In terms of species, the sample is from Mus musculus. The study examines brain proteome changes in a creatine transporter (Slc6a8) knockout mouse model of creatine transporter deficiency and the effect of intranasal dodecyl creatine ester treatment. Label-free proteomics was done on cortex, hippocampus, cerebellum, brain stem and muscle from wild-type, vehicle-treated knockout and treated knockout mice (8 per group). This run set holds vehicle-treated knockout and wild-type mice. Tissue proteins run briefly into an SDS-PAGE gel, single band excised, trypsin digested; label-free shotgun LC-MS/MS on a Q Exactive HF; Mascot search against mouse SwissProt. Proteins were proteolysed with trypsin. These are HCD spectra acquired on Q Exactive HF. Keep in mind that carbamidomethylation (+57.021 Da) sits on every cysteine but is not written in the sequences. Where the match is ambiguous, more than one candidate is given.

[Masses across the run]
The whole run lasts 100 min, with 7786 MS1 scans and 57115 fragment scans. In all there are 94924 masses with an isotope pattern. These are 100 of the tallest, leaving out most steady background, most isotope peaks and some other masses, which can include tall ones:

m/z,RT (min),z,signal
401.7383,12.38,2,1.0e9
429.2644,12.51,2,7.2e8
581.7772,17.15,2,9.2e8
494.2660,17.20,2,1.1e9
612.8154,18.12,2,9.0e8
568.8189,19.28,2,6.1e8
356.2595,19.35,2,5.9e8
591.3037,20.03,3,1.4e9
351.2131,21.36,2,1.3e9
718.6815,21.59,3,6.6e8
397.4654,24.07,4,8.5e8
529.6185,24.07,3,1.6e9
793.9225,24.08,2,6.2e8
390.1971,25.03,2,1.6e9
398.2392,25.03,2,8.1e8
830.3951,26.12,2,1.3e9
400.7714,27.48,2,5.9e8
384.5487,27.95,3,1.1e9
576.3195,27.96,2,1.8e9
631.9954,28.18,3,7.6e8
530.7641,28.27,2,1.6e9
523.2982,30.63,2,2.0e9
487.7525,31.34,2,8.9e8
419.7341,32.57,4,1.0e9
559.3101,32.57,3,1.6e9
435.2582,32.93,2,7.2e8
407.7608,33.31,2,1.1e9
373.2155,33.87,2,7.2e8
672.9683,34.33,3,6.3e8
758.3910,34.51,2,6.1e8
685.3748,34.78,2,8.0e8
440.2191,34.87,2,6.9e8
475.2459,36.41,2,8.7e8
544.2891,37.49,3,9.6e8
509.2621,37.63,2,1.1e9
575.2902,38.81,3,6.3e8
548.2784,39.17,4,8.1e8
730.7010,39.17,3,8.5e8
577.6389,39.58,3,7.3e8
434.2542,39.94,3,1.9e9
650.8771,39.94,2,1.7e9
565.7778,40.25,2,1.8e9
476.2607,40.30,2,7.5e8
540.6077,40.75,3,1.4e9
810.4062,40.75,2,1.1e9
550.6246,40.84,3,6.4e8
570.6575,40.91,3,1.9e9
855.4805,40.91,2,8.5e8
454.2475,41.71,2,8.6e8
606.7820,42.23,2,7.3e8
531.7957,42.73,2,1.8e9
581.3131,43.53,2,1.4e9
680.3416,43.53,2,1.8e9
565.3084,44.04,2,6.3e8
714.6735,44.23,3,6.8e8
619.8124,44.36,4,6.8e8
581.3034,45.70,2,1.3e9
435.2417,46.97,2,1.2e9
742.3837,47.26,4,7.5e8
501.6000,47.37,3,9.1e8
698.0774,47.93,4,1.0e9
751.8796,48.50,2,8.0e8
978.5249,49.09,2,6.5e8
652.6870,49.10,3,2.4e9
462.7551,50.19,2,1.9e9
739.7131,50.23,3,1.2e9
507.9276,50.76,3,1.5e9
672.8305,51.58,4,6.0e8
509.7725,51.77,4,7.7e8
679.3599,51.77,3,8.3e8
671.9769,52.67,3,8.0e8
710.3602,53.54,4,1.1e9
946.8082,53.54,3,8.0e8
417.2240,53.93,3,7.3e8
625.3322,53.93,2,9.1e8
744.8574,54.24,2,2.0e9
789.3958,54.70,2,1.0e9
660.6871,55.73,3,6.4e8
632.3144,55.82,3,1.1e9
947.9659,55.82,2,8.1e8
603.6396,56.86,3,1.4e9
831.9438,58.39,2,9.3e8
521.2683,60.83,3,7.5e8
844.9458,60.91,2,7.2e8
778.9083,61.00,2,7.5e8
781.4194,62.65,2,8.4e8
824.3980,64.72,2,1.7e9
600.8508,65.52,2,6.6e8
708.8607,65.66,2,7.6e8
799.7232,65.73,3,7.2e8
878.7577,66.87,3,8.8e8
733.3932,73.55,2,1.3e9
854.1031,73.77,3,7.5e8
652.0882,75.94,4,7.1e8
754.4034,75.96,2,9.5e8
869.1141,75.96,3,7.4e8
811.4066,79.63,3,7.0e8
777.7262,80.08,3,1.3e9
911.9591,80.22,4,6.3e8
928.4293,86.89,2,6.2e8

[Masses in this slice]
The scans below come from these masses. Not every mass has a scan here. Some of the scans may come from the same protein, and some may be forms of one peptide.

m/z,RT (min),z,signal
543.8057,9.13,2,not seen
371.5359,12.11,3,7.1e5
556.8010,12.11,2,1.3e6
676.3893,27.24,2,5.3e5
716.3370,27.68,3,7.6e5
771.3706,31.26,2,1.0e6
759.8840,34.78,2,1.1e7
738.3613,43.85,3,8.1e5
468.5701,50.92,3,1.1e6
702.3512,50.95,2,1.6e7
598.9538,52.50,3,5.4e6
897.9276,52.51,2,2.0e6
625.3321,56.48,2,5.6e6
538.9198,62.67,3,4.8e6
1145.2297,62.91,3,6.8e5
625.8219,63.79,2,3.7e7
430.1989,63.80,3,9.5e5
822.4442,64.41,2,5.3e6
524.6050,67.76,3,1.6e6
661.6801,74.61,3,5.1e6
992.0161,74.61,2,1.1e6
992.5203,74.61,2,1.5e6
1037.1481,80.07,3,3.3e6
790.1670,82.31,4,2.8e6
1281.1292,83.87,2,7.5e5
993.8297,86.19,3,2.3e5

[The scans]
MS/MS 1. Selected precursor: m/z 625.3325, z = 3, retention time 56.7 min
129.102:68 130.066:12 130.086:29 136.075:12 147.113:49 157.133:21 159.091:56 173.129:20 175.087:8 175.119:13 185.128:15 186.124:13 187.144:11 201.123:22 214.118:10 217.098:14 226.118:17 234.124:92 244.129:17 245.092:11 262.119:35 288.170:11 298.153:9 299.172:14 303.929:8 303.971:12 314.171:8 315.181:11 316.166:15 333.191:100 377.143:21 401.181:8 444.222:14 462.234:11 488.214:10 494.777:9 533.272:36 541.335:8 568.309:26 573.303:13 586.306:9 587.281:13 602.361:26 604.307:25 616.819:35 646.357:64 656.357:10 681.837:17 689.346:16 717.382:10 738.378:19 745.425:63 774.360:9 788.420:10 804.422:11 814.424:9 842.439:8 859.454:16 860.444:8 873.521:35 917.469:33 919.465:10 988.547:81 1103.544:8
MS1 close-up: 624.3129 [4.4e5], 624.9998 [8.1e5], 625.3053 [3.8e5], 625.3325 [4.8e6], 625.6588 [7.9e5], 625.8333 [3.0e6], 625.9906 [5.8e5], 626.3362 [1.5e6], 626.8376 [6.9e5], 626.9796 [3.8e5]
Proposed peptide: AINVLGEASVDCRLEVK with an M+1 precursor
Confidence: probable, 90%
Lower-ranked matches: none
From: Myosin-binding protein H (Mybph, P70402)
What each peak is: y(1) +K = 147.113 | y(7) = 919.465 | y(12) 2+ = 681.837 | y(13) 2+ +L = 738.378 | b(2) +AI = 185.128 | b(3) +N = 299.172 | y(1)-H2O = 129.102 | y(1)-NH3 = 130.086 | a(2) = 157.133

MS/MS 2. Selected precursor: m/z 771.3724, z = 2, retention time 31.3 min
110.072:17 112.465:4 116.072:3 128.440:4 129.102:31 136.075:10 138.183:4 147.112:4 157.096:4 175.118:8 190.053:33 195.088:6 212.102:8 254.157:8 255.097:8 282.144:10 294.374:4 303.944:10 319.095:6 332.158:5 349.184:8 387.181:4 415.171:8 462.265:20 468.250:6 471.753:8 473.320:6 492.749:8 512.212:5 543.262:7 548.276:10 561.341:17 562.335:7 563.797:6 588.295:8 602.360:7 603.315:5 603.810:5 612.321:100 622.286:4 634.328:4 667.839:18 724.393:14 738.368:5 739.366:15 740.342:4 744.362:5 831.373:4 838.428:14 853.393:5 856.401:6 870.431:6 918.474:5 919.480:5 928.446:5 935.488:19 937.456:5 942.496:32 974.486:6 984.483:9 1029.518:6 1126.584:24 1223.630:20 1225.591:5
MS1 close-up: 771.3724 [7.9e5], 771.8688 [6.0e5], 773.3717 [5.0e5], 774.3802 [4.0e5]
Proposed peptide: [+42.0106]-M[+15.9949]EPPSPQDEGLRK
Confidence: probable, 90%
Lower-ranked matches: none
From: Voltage-dependent L-type calcium channel subunit alpha-1S (Cacna1s, Q02789)
What each peak is: y(1) +K = 147.112 | y(4) +GLR = 473.320 | y(5) +E = 602.360 | y(8) +PQD = 942.496 | y(8) 2+ = 471.753 | y(9) +S = 1029.518 | y(10) +P = 1126.584 | y(10) 2+ = 563.797 | y(11) +P = 1223.630 | y(11) 2+ = 612.321 | b(1) +[+42.0106]-M[+15.9949] = 190.053 | b(2) +E = 319.095 | y(1)-H2O = 129.102 | y(11)-H2O 2+ = 603.315 | y(11)-NH3 2+ = 603.810 | y(12)-H2O 2+ = 667.839 | b(2)-CH4SO = 255.097 | p-CH4SO 2+ = 739.366 | int(PPS) = 282.144

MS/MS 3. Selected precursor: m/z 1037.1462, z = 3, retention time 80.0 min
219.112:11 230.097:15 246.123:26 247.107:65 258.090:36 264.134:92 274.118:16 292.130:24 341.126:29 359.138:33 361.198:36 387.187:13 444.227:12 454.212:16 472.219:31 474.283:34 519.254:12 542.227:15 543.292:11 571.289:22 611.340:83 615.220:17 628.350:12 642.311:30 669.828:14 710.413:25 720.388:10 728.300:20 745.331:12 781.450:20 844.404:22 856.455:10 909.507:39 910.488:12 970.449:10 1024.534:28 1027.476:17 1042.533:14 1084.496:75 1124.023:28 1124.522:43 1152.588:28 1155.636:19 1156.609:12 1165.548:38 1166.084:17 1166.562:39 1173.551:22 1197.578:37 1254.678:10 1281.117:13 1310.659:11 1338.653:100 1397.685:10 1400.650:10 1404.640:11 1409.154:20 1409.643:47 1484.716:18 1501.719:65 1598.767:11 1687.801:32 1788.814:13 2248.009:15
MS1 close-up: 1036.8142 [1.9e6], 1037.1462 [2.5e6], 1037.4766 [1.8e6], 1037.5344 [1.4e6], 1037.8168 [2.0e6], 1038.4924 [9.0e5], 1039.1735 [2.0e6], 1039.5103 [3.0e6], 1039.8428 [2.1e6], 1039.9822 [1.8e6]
Proposed peptide: unknown

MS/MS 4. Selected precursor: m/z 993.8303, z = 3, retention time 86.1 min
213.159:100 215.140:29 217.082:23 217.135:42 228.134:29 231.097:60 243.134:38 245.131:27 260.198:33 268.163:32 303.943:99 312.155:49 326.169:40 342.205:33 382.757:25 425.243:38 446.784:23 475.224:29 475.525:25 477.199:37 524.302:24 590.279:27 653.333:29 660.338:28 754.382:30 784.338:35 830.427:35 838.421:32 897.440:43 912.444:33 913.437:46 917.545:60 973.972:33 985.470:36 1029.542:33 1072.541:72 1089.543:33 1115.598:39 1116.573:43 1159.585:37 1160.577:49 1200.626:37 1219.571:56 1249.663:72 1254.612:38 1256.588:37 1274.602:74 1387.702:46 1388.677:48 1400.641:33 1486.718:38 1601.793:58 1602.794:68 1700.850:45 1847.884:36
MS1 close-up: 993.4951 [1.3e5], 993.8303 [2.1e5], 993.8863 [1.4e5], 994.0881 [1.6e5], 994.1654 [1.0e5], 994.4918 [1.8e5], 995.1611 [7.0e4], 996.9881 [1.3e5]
Proposed peptide: VLETVFDDVIM[+15.9949]VDVLDSGDSAHLTLMK with an M+1 precursor
Confidence: probable, 90%
Lower-ranked matches: none
From: Glycogenin-1 (Gyg1, Q9R062)
What each peak is: y(10) = 1072.541 | y(11) +S = 1159.585 | y(12) +D = 1274.602 | y(13) +L = 1387.702 | y(15) +DV = 1601.793 | y(16) +V = 1700.850 | y(17) +M[+15.9949] = 1847.884 | b(2) +VL = 213.159 | b(3) +E = 342.205 | y(12)-H2O = 1256.588 | b(4)-H2O = 425.243 | b(5)-H2O = 524.302 | int(DVIM[+15.9949]) = 475.224 | int(VFDD) = 477.199 | y(15) isotope = 1602.794

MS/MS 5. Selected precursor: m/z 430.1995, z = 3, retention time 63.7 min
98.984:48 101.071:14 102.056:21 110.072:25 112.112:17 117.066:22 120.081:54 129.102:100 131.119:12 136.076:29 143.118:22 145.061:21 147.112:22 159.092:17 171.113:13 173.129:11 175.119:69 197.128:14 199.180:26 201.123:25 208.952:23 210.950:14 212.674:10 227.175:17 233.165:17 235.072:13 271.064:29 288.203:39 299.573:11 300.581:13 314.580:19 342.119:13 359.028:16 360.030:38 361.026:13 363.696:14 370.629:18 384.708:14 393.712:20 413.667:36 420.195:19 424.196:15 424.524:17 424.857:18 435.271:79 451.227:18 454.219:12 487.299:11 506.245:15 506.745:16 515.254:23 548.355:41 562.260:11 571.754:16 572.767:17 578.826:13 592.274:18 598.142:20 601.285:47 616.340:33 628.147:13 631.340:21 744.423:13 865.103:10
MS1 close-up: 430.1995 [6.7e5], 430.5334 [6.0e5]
Proposed peptide: SGDQDSILFIR and a calcium ion in place of two protons (+37.947 Da), position not fixed by the fragments
Confidence: probable, 90%
Lower-ranked matches: none
From: Myosin-binding protein H (Mybph, P70402)
What each peak is: y(1) +R = 175.119 | y(2) +I = 288.203 | y(3) +F = 435.271 | y(4) +L = 548.355 | y(7) 2+ +D[+37.9469]SI = 451.227 | y(8) 2+ +Q = 515.254 | y(9) 2+ +D = 572.767 | y(10) 2+ +G = 601.285 | b(2) +SG = 145.061 | b(6) = 628.147 | y(8)-H2O 2+ = 506.245 | y(8)-NH3 2+ = 506.745 | y(10)-H2O 2+ = 592.274 | a(2) = 117.066 | p-H2O 3+ = 424.196 | p-NH3 3+ = 424.524 | Q immonium = 101.071 | F immonium = 120.081 | p-NH3 3+ isotope = 424.857

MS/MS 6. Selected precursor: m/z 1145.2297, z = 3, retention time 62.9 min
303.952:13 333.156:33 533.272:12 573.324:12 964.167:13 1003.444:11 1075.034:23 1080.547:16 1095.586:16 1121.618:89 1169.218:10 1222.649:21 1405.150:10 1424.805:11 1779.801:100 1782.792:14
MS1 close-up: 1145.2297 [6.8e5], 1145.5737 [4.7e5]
Proposed peptide: unknown

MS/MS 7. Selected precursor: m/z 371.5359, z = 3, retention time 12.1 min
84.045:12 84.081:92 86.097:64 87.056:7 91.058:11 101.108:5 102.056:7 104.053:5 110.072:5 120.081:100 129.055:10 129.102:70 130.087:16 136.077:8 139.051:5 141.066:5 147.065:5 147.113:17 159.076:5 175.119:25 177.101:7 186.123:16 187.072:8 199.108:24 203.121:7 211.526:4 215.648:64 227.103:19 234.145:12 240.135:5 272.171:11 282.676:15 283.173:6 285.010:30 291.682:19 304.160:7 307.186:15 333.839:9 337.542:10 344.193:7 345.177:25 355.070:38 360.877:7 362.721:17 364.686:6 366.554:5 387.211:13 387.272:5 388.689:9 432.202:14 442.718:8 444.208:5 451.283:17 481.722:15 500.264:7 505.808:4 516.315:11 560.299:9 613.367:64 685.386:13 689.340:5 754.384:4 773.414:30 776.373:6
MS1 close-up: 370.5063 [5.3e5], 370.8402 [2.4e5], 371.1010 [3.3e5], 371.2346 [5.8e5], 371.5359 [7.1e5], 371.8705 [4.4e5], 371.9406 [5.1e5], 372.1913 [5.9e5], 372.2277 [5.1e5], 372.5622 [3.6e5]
Proposed peptide: LPEPSKNAEK
Confidence: probable, 90%
Lower-ranked matches: none
From: Kelch-like protein 41 (Klhl41, A2AUC9)
What each peak is: y(1) +K = 147.113 | y(7) = 773.414 | y(7) 2+ = 387.211 | y(9) 2+ +PE = 500.264 | y(9) 3+ = 333.839 | y(1)-H2O = 129.102 | y(1)-NH3 = 130.087 | y(4)-NH3 = 444.208 | y(8)-H2O 2+ = 442.718 | E-H2O immonium = 84.045 | K-NH3 immonium = 84.081 | L/I immonium = 86.097 | N immonium = 87.056 | K immonium = 101.108 | E immonium = 102.056

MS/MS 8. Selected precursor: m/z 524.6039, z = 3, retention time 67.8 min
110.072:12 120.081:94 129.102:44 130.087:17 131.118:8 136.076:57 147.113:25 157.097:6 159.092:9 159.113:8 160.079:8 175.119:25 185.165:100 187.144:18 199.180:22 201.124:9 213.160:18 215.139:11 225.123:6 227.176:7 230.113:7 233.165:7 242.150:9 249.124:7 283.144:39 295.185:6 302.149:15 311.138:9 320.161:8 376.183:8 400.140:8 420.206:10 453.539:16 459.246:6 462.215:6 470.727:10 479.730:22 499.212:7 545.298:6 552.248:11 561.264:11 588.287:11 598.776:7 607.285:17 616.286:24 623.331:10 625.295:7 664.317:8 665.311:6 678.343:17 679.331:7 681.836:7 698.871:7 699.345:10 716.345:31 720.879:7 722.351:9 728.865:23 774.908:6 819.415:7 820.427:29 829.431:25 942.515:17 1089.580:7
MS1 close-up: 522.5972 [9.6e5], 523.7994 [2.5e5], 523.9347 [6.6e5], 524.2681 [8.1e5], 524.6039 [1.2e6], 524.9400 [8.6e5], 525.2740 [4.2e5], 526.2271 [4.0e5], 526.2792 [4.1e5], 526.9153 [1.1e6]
Proposed peptide: FYATFLIQEHFR
Confidence: secure, 99%
Lower-ranked matches: none
From: Voltage-dependent L-type calcium channel subunit alpha-1S (Cacna1s, Q02789)
What each peak is: y(1) +R = 175.119 | y(3) +HF = 459.246 | y(4) +E = 588.287 | y(5) +Q = 716.345 | y(6) +I = 829.431 | y(7) +L = 942.515 | y(8) +F = 1089.580 | y(8) 2+ = 545.298 | b(2) +FY = 311.138 | b(11) 2+ = 699.345 | a(2) = 283.144 | int(ATF-H2O) = 302.149 | int(ATF) = 320.161 | H immonium = 110.072 | F immonium = 120.081 | Y immonium = 136.076

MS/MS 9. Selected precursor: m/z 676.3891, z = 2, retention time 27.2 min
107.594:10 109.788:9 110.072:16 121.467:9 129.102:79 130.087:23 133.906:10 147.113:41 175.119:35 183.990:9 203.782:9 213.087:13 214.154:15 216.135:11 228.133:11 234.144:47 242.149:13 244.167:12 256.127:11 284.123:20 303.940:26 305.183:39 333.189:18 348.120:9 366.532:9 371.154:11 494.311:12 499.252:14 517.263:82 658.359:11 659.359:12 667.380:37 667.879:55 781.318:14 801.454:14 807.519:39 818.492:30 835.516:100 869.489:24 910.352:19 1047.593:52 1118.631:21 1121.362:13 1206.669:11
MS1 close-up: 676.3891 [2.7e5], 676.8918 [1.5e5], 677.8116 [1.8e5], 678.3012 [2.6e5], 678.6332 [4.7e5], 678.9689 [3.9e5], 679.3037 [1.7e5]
Proposed peptide: QLLRQPVPDASK
Confidence: probable, 90%
Lower-ranked matches: none
From: PDZ and LIM domain protein 7 (Pdlim7, Q3TJD7)
What each peak is: y(1) +K = 147.113 | y(2) +S = 234.144 | y(3) +A = 305.183 | y(5) +PD = 517.263 | b(2) +QL = 242.149 | b(7) = 835.516 | b(9) +PD = 1047.593 | b(10) +A = 1118.631 | y(1)-H2O = 129.102 | y(1)-NH3 = 130.087 | y(2)-H2O = 216.135 | y(5)-H2O = 499.252 | b(4)-NH3 = 494.311 | b(7)-NH3 = 818.492 | a(2) = 214.154 | a(7) = 807.519 | p-H2O 2+ = 667.380 | p-NH3 2+ = 667.879 | int(PD) = 213.087 | int(PDA) = 284.123 | int(PDAS) = 371.154

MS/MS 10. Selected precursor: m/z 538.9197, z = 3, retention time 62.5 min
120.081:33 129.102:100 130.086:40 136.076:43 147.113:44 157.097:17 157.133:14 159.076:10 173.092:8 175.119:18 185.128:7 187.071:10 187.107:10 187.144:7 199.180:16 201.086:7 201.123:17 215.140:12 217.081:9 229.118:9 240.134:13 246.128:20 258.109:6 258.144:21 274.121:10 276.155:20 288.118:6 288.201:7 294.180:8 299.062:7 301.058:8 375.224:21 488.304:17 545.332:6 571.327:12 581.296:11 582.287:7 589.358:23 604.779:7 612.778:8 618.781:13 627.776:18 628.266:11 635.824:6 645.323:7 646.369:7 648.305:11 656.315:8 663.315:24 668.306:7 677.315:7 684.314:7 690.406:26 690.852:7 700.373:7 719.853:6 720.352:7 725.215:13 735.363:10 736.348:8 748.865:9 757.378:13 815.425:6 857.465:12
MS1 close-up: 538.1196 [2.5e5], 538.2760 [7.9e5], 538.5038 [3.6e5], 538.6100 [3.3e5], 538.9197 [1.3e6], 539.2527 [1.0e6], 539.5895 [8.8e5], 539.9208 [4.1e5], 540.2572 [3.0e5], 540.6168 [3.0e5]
Proposed peptide: no confident match

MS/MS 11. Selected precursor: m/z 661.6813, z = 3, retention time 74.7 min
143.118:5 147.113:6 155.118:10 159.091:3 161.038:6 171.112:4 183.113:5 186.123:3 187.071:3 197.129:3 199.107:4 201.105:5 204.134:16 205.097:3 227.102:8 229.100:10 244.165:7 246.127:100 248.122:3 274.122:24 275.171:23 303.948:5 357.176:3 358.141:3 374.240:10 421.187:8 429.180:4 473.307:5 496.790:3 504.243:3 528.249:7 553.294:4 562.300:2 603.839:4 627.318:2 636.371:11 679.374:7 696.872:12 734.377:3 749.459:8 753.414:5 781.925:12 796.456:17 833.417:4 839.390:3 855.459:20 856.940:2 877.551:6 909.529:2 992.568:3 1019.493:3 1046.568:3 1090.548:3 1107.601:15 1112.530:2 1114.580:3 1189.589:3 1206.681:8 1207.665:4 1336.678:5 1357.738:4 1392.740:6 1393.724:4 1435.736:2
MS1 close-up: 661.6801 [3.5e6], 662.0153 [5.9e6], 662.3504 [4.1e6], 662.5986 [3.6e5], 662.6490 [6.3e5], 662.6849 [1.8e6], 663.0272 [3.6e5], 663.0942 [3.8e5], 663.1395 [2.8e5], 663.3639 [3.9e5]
Proposed peptide: CLFGLGEVDDKIYVVAGK
Confidence: secure, 99%
Lower-ranked matches: none
From: Kelch-like protein 41 (Klhl41, A2AUC9)
What each peak is: y(1) +K = 147.113 | y(2) +G = 204.134 | y(3) +A = 275.171 | y(4) +V = 374.240 | y(5) +V = 473.307 | y(6) +Y = 636.371 | y(7) +I = 749.459 | y(8) +K = 877.551 | y(9) +D = 992.568 | y(9) 2+ = 496.790 | y(10) +D = 1107.601 | y(11) +V = 1206.681 | y(11) 2+ = 603.839 | y(13) +GE = 1392.740 | y(13) 2+ = 696.872 | y(14) 2+ +L = 753.414 | y(15) 2+ +G = 781.925 | y(16) 2+ +F = 855.459 | b(2) +CL = 274.122 | b(3) +F = 421.187 | y(2)-H2O = 186.123 | a(2) = 246.127 | int(GL-CO) = 143.118 | int(GL) = 171.112 | int(GE) = 187.071 | int(FG) = 205.097 | int(GLGE) = 357.176

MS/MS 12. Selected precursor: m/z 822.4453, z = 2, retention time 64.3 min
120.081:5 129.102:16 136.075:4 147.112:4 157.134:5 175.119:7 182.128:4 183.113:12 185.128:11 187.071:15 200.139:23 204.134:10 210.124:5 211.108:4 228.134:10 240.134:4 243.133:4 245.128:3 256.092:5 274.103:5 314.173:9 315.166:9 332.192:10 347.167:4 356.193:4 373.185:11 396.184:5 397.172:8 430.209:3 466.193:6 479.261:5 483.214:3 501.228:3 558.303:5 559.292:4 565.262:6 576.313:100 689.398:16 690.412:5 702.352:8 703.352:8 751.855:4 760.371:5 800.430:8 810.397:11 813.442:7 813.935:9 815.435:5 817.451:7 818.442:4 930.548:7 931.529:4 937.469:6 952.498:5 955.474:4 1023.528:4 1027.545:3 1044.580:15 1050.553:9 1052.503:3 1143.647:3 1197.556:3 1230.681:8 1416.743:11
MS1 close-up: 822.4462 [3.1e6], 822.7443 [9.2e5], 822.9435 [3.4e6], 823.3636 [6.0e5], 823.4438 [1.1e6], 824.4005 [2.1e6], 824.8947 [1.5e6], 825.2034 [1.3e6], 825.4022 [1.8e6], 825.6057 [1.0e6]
Proposed peptide: QVGESVNLQIPFQGK
Confidence: secure, 99%
Lower-ranked matches: none
From: Myosin-binding protein H (Mybph, P70402)
What each peak is: y(1) +K = 147.112 | y(2) +G = 204.134 | y(3) +Q = 332.192 | y(4) +F = 479.261 | y(5) +P = 576.313 | y(6) +I = 689.398 | y(7) +Q = 817.451 | y(8) +L = 930.548 | y(9) +N = 1044.580 | y(10) +V = 1143.647 | y(11) +S = 1230.681 | y(13) +GE = 1416.743 | b(2) +QV = 228.134 | b(5) +GES = 501.228 | b(9) = 955.474 | y(1)-H2O = 129.102 | y(3)-NH3 = 315.166 | y(5)-NH3 = 559.292 | y(7)-NH3 = 800.430 | y(9)-NH3 = 1027.545 | b(2)-H2O = 210.124 | b(2)-NH3 = 211.108 | b(4)-H2O = 396.184 | b(4)-NH3 = 397.172 | b(5)-H2O = 483.214 | b(8)-NH3 = 810.397 | b(9)-H2O = 937.469 | b(10)-H2O = 1050.553 | a(2) = 200.139 | p-H2O 2+ = 813.442 | p-NH3 2+ = 813.935 | int(GE) = 187.071 | int(PF) = 245.128 | int(GES-H2O) = 256.092 | int(GES) = 274.103 | int(NLQ) = 356.193 | int(PFQ) = 373.185 | int(PFQG) = 430.209 | F immonium = 120.081

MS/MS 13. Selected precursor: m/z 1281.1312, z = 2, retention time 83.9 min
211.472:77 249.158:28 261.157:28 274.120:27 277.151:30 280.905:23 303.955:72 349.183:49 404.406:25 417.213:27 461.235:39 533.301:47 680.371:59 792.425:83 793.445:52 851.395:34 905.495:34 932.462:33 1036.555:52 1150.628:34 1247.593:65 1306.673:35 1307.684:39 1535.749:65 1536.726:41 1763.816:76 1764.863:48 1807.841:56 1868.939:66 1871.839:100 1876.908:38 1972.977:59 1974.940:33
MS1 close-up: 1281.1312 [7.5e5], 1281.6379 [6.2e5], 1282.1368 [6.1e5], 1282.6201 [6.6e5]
Proposed peptide: YLYSASIDLNDGNVQDIFALSSR
Confidence: probable, 90%
Lower-ranked matches: none
From: Kelch-like protein 41 (Klhl41, A2AUC9)
What each peak is: y(3) +SSR = 349.183 | y(5) +AL = 533.301 | y(6) +F = 680.371 | y(7) +I = 793.445 | y(9) +QD = 1036.555 | y(12) +GNV = 1306.673 | y(14) +ND = 1535.749 | y(17) +IDL = 1876.908 | b(2) +YL = 277.151 | a(2) = 249.158 | y(12) isotope = 1307.684

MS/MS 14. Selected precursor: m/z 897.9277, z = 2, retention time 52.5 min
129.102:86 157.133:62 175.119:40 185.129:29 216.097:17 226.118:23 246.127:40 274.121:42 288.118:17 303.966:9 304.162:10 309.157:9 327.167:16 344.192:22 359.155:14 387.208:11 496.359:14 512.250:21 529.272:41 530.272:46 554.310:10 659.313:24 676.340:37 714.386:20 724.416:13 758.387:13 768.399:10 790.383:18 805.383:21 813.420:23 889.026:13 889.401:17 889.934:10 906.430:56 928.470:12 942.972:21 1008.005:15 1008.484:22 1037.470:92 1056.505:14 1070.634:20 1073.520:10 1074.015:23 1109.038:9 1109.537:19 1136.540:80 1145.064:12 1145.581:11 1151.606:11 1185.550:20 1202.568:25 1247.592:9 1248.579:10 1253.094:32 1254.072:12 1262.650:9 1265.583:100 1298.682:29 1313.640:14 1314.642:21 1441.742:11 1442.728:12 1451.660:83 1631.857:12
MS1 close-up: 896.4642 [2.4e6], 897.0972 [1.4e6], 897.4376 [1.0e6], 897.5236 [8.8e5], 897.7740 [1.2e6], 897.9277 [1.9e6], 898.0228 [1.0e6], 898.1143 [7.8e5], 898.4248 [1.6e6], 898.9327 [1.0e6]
Proposed peptide: TNKWEVMTEFPQER
Confidence: secure, 99%
Lower-ranked matches: none
From: Kelch-like protein 41 (Klhl41, A2AUC9)
What each peak is: y(1) +R = 175.119 | y(2) +E = 304.162 | y(4) +PQ = 529.272 | y(5) +F = 676.340 | y(6) +E = 805.383 | y(7) +T = 906.430 | y(8) +M = 1037.470 | y(9) +V = 1136.540 | y(10) +E = 1265.583 | y(11) +W = 1451.660 | y(12) 2+ +K = 790.383 | b(2) +TN = 216.097 | b(3) +K = 344.192 | b(4) +W = 530.272 | b(5) +E = 659.313 | b(6) +V = 758.387 | y(4)-NH3 = 512.250 | b(3)-NH3 = 327.167 | b(10)-H2O = 1248.579 | int(PQ) = 226.118
Apparently also in the isolation window: AITDAAMMAEELKKEQDTSAHLER [z=3] - b(2) = 185.129 | y(7) = 813.420 | y(9) = 1056.505 | y(10) = 1185.550 | y(11) = 1313.640 | y(12) = 1441.742

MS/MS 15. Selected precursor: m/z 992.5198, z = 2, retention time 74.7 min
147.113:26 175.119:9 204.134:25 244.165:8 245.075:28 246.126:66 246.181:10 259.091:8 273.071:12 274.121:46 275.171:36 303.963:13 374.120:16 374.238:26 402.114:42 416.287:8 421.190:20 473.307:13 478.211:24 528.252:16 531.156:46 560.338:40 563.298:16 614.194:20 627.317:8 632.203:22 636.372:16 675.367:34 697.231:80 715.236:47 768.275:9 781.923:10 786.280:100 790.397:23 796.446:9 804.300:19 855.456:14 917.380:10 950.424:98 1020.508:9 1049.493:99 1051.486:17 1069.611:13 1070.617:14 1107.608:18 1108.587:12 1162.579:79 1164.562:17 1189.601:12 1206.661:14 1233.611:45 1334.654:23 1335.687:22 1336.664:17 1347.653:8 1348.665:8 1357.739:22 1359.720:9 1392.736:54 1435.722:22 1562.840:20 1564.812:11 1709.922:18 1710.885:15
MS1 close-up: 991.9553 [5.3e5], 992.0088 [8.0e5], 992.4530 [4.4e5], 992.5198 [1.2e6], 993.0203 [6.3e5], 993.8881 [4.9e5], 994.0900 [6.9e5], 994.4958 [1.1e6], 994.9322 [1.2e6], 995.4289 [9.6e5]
Proposed peptide: CLFGLGEVDDKIYVVAGK with an M+1 precursor
Confidence: secure, 99%
Lower-ranked matches: none
From: Kelch-like protein 41 (Klhl41, A2AUC9)
What each peak is: y(1) +K = 147.113 | y(2) +G = 204.134 | y(3) +A = 275.171 | y(4) +V = 374.238 | y(5) +V = 473.307 | y(6) +Y = 636.372 | y(10) = 1107.608 | y(11) +V = 1206.661 | y(13) +GE = 1392.736 | y(15) +GL = 1562.840 | y(15) 2+ = 781.923 | y(16) +F = 1709.922 | y(16) 2+ = 855.456 | b(2) +CL = 274.121 | b(3) +F = 421.190 | b(4) +G = 478.211 | b(12) = 1347.653 | a(2) = 246.126 | b(12) isotope = 1348.665

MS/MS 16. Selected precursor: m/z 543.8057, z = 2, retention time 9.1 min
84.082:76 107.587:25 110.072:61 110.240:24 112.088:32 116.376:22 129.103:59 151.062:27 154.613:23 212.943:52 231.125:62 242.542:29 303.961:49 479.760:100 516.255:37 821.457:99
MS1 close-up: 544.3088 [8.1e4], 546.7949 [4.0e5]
Proposed peptide: KHFEKLER
Confidence: probable, 90%
Lower-ranked matches: none
From: Ras-related GTP-binding protein A (Rraga, Q80X95) (or a close relative)
What each peak is: y(6) = 821.457 | y(7) 2+ +H = 479.760 | K-NH3 immonium = 84.082 | H immonium = 110.072 | R-NH3 immonium = 112.088

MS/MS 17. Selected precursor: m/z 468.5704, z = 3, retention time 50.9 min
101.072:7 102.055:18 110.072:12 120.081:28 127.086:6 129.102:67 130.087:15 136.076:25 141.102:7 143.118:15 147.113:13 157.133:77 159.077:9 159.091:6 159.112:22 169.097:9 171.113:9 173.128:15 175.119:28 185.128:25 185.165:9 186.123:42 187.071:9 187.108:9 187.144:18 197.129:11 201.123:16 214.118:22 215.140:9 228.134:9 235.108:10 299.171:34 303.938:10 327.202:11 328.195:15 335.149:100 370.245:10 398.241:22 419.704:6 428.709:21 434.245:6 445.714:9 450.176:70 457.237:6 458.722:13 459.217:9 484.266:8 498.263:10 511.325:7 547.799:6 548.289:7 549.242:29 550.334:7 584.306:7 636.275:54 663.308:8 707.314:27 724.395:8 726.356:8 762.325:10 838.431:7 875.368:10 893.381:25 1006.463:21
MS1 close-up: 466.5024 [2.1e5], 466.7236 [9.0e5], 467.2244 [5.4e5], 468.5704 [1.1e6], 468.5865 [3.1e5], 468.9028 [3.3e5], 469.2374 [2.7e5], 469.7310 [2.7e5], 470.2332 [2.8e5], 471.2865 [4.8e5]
Proposed peptide: AINVLGEASVDCR
Confidence: secure, 99%
Lower-ranked matches: none
From: Myosin-binding protein H (Mybph, P70402)
What each peak is: y(1) +R = 175.119 | y(2) +C = 335.149 | y(3) +D = 450.176 | y(4) +V = 549.242 | y(5) +S = 636.275 | y(6) +A = 707.314 | y(8) +GE = 893.381 | y(9) +L = 1006.463 | b(2) +AI = 185.128 | b(3) +N = 299.171 | b(4) +V = 398.241 | b(5) +L = 511.325 | y(8)-H2O = 875.368 | b(6)-H2O = 550.334 | b(9)-NH3 = 838.431 | a(2) = 157.133 | a(4) = 370.245 | int(LG-CO) = 143.118 | int(AS) = 159.077 | int(SV-CO) = 159.112 | int(SV-H2O) = 169.097 | int(LG) = 171.113 | int(NV-CO) = 186.123 | int(GE) = 187.071 | int(SV) = 187.108 | int(NV) = 214.118 | int(IN) = 228.134 | int(INV) = 327.202 | E immonium = 102.055

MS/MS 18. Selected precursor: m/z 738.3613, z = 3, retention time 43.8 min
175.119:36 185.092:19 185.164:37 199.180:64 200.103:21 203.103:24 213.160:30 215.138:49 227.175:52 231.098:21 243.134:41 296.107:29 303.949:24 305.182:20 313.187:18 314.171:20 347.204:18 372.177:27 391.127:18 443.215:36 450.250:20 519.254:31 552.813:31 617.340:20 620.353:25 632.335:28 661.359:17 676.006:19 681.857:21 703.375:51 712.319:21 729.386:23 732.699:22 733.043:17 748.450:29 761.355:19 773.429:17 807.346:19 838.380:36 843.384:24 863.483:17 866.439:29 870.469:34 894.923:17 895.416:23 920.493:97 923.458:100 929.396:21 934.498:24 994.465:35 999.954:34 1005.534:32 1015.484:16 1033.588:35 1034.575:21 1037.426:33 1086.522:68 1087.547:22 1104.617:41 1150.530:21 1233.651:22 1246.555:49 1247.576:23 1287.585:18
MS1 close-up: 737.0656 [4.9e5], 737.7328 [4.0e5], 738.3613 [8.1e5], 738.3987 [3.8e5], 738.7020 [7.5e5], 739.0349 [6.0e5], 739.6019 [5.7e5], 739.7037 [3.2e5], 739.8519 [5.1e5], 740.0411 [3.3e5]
Proposed peptide: SPSASSLSSMSSVASSVSSKPSR
Confidence: probable, 90%
Lower-ranked matches: none
From: CAP-Gly domain-containing linker protein 1 (Clip1, Q922J3)
What each peak is: y(1) +R = 175.119 | y(6) = 661.359 | y(9) +SSV = 934.498 | y(10) +A = 1005.534 | y(11) +V = 1104.617 | y(11) 2+ = 552.813 | b(2) +SP = 185.092 | p-NH3 3+ = 732.699

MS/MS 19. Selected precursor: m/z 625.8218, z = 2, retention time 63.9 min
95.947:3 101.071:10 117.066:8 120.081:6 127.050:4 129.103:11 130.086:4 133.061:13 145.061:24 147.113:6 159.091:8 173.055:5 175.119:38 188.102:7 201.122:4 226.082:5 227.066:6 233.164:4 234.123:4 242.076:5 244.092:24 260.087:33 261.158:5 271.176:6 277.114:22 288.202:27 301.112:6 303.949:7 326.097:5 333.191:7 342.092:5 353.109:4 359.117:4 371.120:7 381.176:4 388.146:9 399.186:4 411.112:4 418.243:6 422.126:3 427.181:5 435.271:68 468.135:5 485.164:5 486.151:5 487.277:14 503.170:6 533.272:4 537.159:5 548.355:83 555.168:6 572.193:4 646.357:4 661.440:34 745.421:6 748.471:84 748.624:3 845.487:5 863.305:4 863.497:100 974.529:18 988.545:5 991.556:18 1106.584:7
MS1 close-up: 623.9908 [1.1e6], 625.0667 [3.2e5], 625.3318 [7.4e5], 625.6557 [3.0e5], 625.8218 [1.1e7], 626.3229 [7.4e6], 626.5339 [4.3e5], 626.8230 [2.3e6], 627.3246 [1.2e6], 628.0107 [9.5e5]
Against scan 5, the neutral mass is about 37.95 Da lighter. The peaks in common include scan 5's b(2), y(1), y(2), y(3) and y(4).
Proposed peptide: SGDQDSILFIR
Confidence: secure, 99%
Lower-ranked matches: none
From: Myosin-binding protein H (Mybph, P70402)
What each peak is: y(1) +R = 175.119 | y(2) +I = 288.202 | y(3) +F = 435.271 | y(4) +L = 548.355 | y(5) +I = 661.440 | y(6) +S = 748.471 | y(7) +D = 863.497 | y(8) +Q = 991.556 | y(9) +D = 1106.584 | b(2) +SG = 145.061 | b(3) +D = 260.087 | b(4) +Q = 388.146 | b(5) +D = 503.170 | y(2)-NH3 = 271.176 | y(3)-NH3 = 418.243 | y(7)-H2O = 845.487 | y(8)-NH3 = 974.529 | y(8)-H2O 2+ = 487.277 | b(2)-H2O = 127.050 | b(3)-H2O = 242.076 | b(4)-NH3 = 371.120 | b(5)-H2O = 485.164 | b(5)-NH3 = 486.151 | b(6)-H2O = 572.193 | a(2) = 117.066 | int(GD) = 173.055 | int(SI) = 201.122 | int(LF-CO) = 233.164 | int(DQ) = 244.092 | int(LF) = 261.158 | int(GDQ) = 301.112 | int(DQD) = 359.117 | Q immonium = 101.071 | F immonium = 120.081
Apparently also in the isolation window: NFDKVLAEWK [z=2] - y(1) = 147.113 | y(2) = 333.191 | y(4) = 533.272 | y(5) = 646.357 | y(6) = 745.421 | y(8) = 988.545

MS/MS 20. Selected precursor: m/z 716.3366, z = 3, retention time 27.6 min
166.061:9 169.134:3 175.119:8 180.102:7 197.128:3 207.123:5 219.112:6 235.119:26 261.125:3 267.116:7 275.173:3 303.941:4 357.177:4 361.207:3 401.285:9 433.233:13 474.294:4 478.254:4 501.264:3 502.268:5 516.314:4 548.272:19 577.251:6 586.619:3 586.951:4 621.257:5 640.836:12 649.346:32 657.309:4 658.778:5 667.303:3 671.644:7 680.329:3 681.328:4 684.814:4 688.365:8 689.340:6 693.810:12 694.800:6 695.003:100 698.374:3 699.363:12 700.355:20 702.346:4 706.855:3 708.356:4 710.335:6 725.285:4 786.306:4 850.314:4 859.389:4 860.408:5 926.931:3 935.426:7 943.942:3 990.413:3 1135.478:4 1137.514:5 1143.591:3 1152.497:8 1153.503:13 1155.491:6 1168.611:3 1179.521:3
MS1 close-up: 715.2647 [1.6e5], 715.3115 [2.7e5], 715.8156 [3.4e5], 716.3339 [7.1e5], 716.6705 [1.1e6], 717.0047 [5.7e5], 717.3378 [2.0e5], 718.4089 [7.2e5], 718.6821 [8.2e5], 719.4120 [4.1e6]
Proposed peptide: LM[+15.9949]EDTEDWRPRPGTGQSR
Confidence: probable, 90%
Lower-ranked matches: none
From: PDZ and LIM domain protein 7 (Pdlim7, Q3TJD7)
What each peak is: y(1) +R = 175.119 | y(5) = 548.272 | y(7) +PG = 702.346 | y(9) 2+ +PR = 478.254 | y(11) 2+ +WR = 649.346 | y(12) 2+ +D = 706.855 | y(16) 2+ = 943.942 | b(2) +LM[+15.9949] = 261.125 | b(7) = 850.314 | y(11)-NH3 2+ = 640.836 | y(16)-NH3 2+ = 935.426 | b(2)-CH4SO = 197.128 | b(7)-CH4SO = 786.306 | p-CH4SO 3+ = 695.003 | p-H2O 3+ = 710.335

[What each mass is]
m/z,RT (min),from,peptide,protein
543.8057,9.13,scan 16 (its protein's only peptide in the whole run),KHFEKLER,Rraga (or a close relative) (rests on one peptide)
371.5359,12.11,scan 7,LPEPSKNAEK,Klhl41
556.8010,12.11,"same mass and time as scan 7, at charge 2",LPEPSKNAEK,Klhl41
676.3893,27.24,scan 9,QLLRQPVPDASK,Pdlim7
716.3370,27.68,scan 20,LM[+15.9949]EDTEDWRPRPGTGQSR,Pdlim7
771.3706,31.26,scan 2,[+42.0106]-M[+15.9949]EPPSPQDEGLRK,Cacna1s
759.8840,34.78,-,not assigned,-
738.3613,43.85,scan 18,SPSASSLSSMSSVASSVSSKPSR,Clip1
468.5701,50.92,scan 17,AINVLGEASVDCR,Mybph
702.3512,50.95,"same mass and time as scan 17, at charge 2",AINVLGEASVDCR,Mybph
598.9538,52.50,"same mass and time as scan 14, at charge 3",TNKWEVMTEFPQER,Klhl41
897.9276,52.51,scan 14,TNKWEVMTEFPQER,Klhl41
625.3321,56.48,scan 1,AINVLGEASVDCRLEVK with an M+1 precursor,Mybph
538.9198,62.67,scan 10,not assigned,-
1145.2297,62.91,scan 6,not assigned,-
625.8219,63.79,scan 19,SGDQDSILFIR,Mybph
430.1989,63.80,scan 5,"SGDQDSILFIR plus a calcium ion in place of two protons (+37.947 Da), site not determined",Mybph
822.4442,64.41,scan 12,QVGESVNLQIPFQGK,Mybph
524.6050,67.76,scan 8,FYATFLIQEHFR,Cacna1s
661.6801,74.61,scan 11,CLFGLGEVDDKIYVVAGK,Klhl41
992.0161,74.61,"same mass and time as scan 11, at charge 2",CLFGLGEVDDKIYVVAGK,Klhl41
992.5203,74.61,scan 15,CLFGLGEVDDKIYVVAGK with an M+1 precursor,Klhl41
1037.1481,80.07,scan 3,not assigned,-
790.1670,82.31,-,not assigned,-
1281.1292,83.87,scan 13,YLYSASIDLNDGNVQDIFALSSR,Klhl41
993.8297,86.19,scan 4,VLETVFDDVIM[+15.9949]VDVLDSGDSAHLTLMK with an M+1 precursor,Gyg1

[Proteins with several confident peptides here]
- Scans 1, 5, 12, 17 and 19: 4 peptides of Myosin-binding protein H (Mybph, P70402). These scans cover residues 193-207, 230-240 and 462-478 of its 483 residues.
- Scans 2 and 8: 2 peptides of Voltage-dependent L-type calcium channel subunit alpha-1S (Cacna1s, Q02789). These scans cover residues 1-13 and 1523-1534 of its 1852 residues.
- Scans 7, 11, 13, 14 and 15: 4 peptides of Kelch-like protein 41 (Klhl41, A2AUC9). These scans cover residues 90-112, 263-272, 389-406 and 519-532 of its 606 residues.
- Scans 9 and 20: 2 peptides of PDZ and LIM domain protein 7 (Pdlim7, Q3TJD7). These scans cover residues 134-145 and 148-165 of its 457 residues.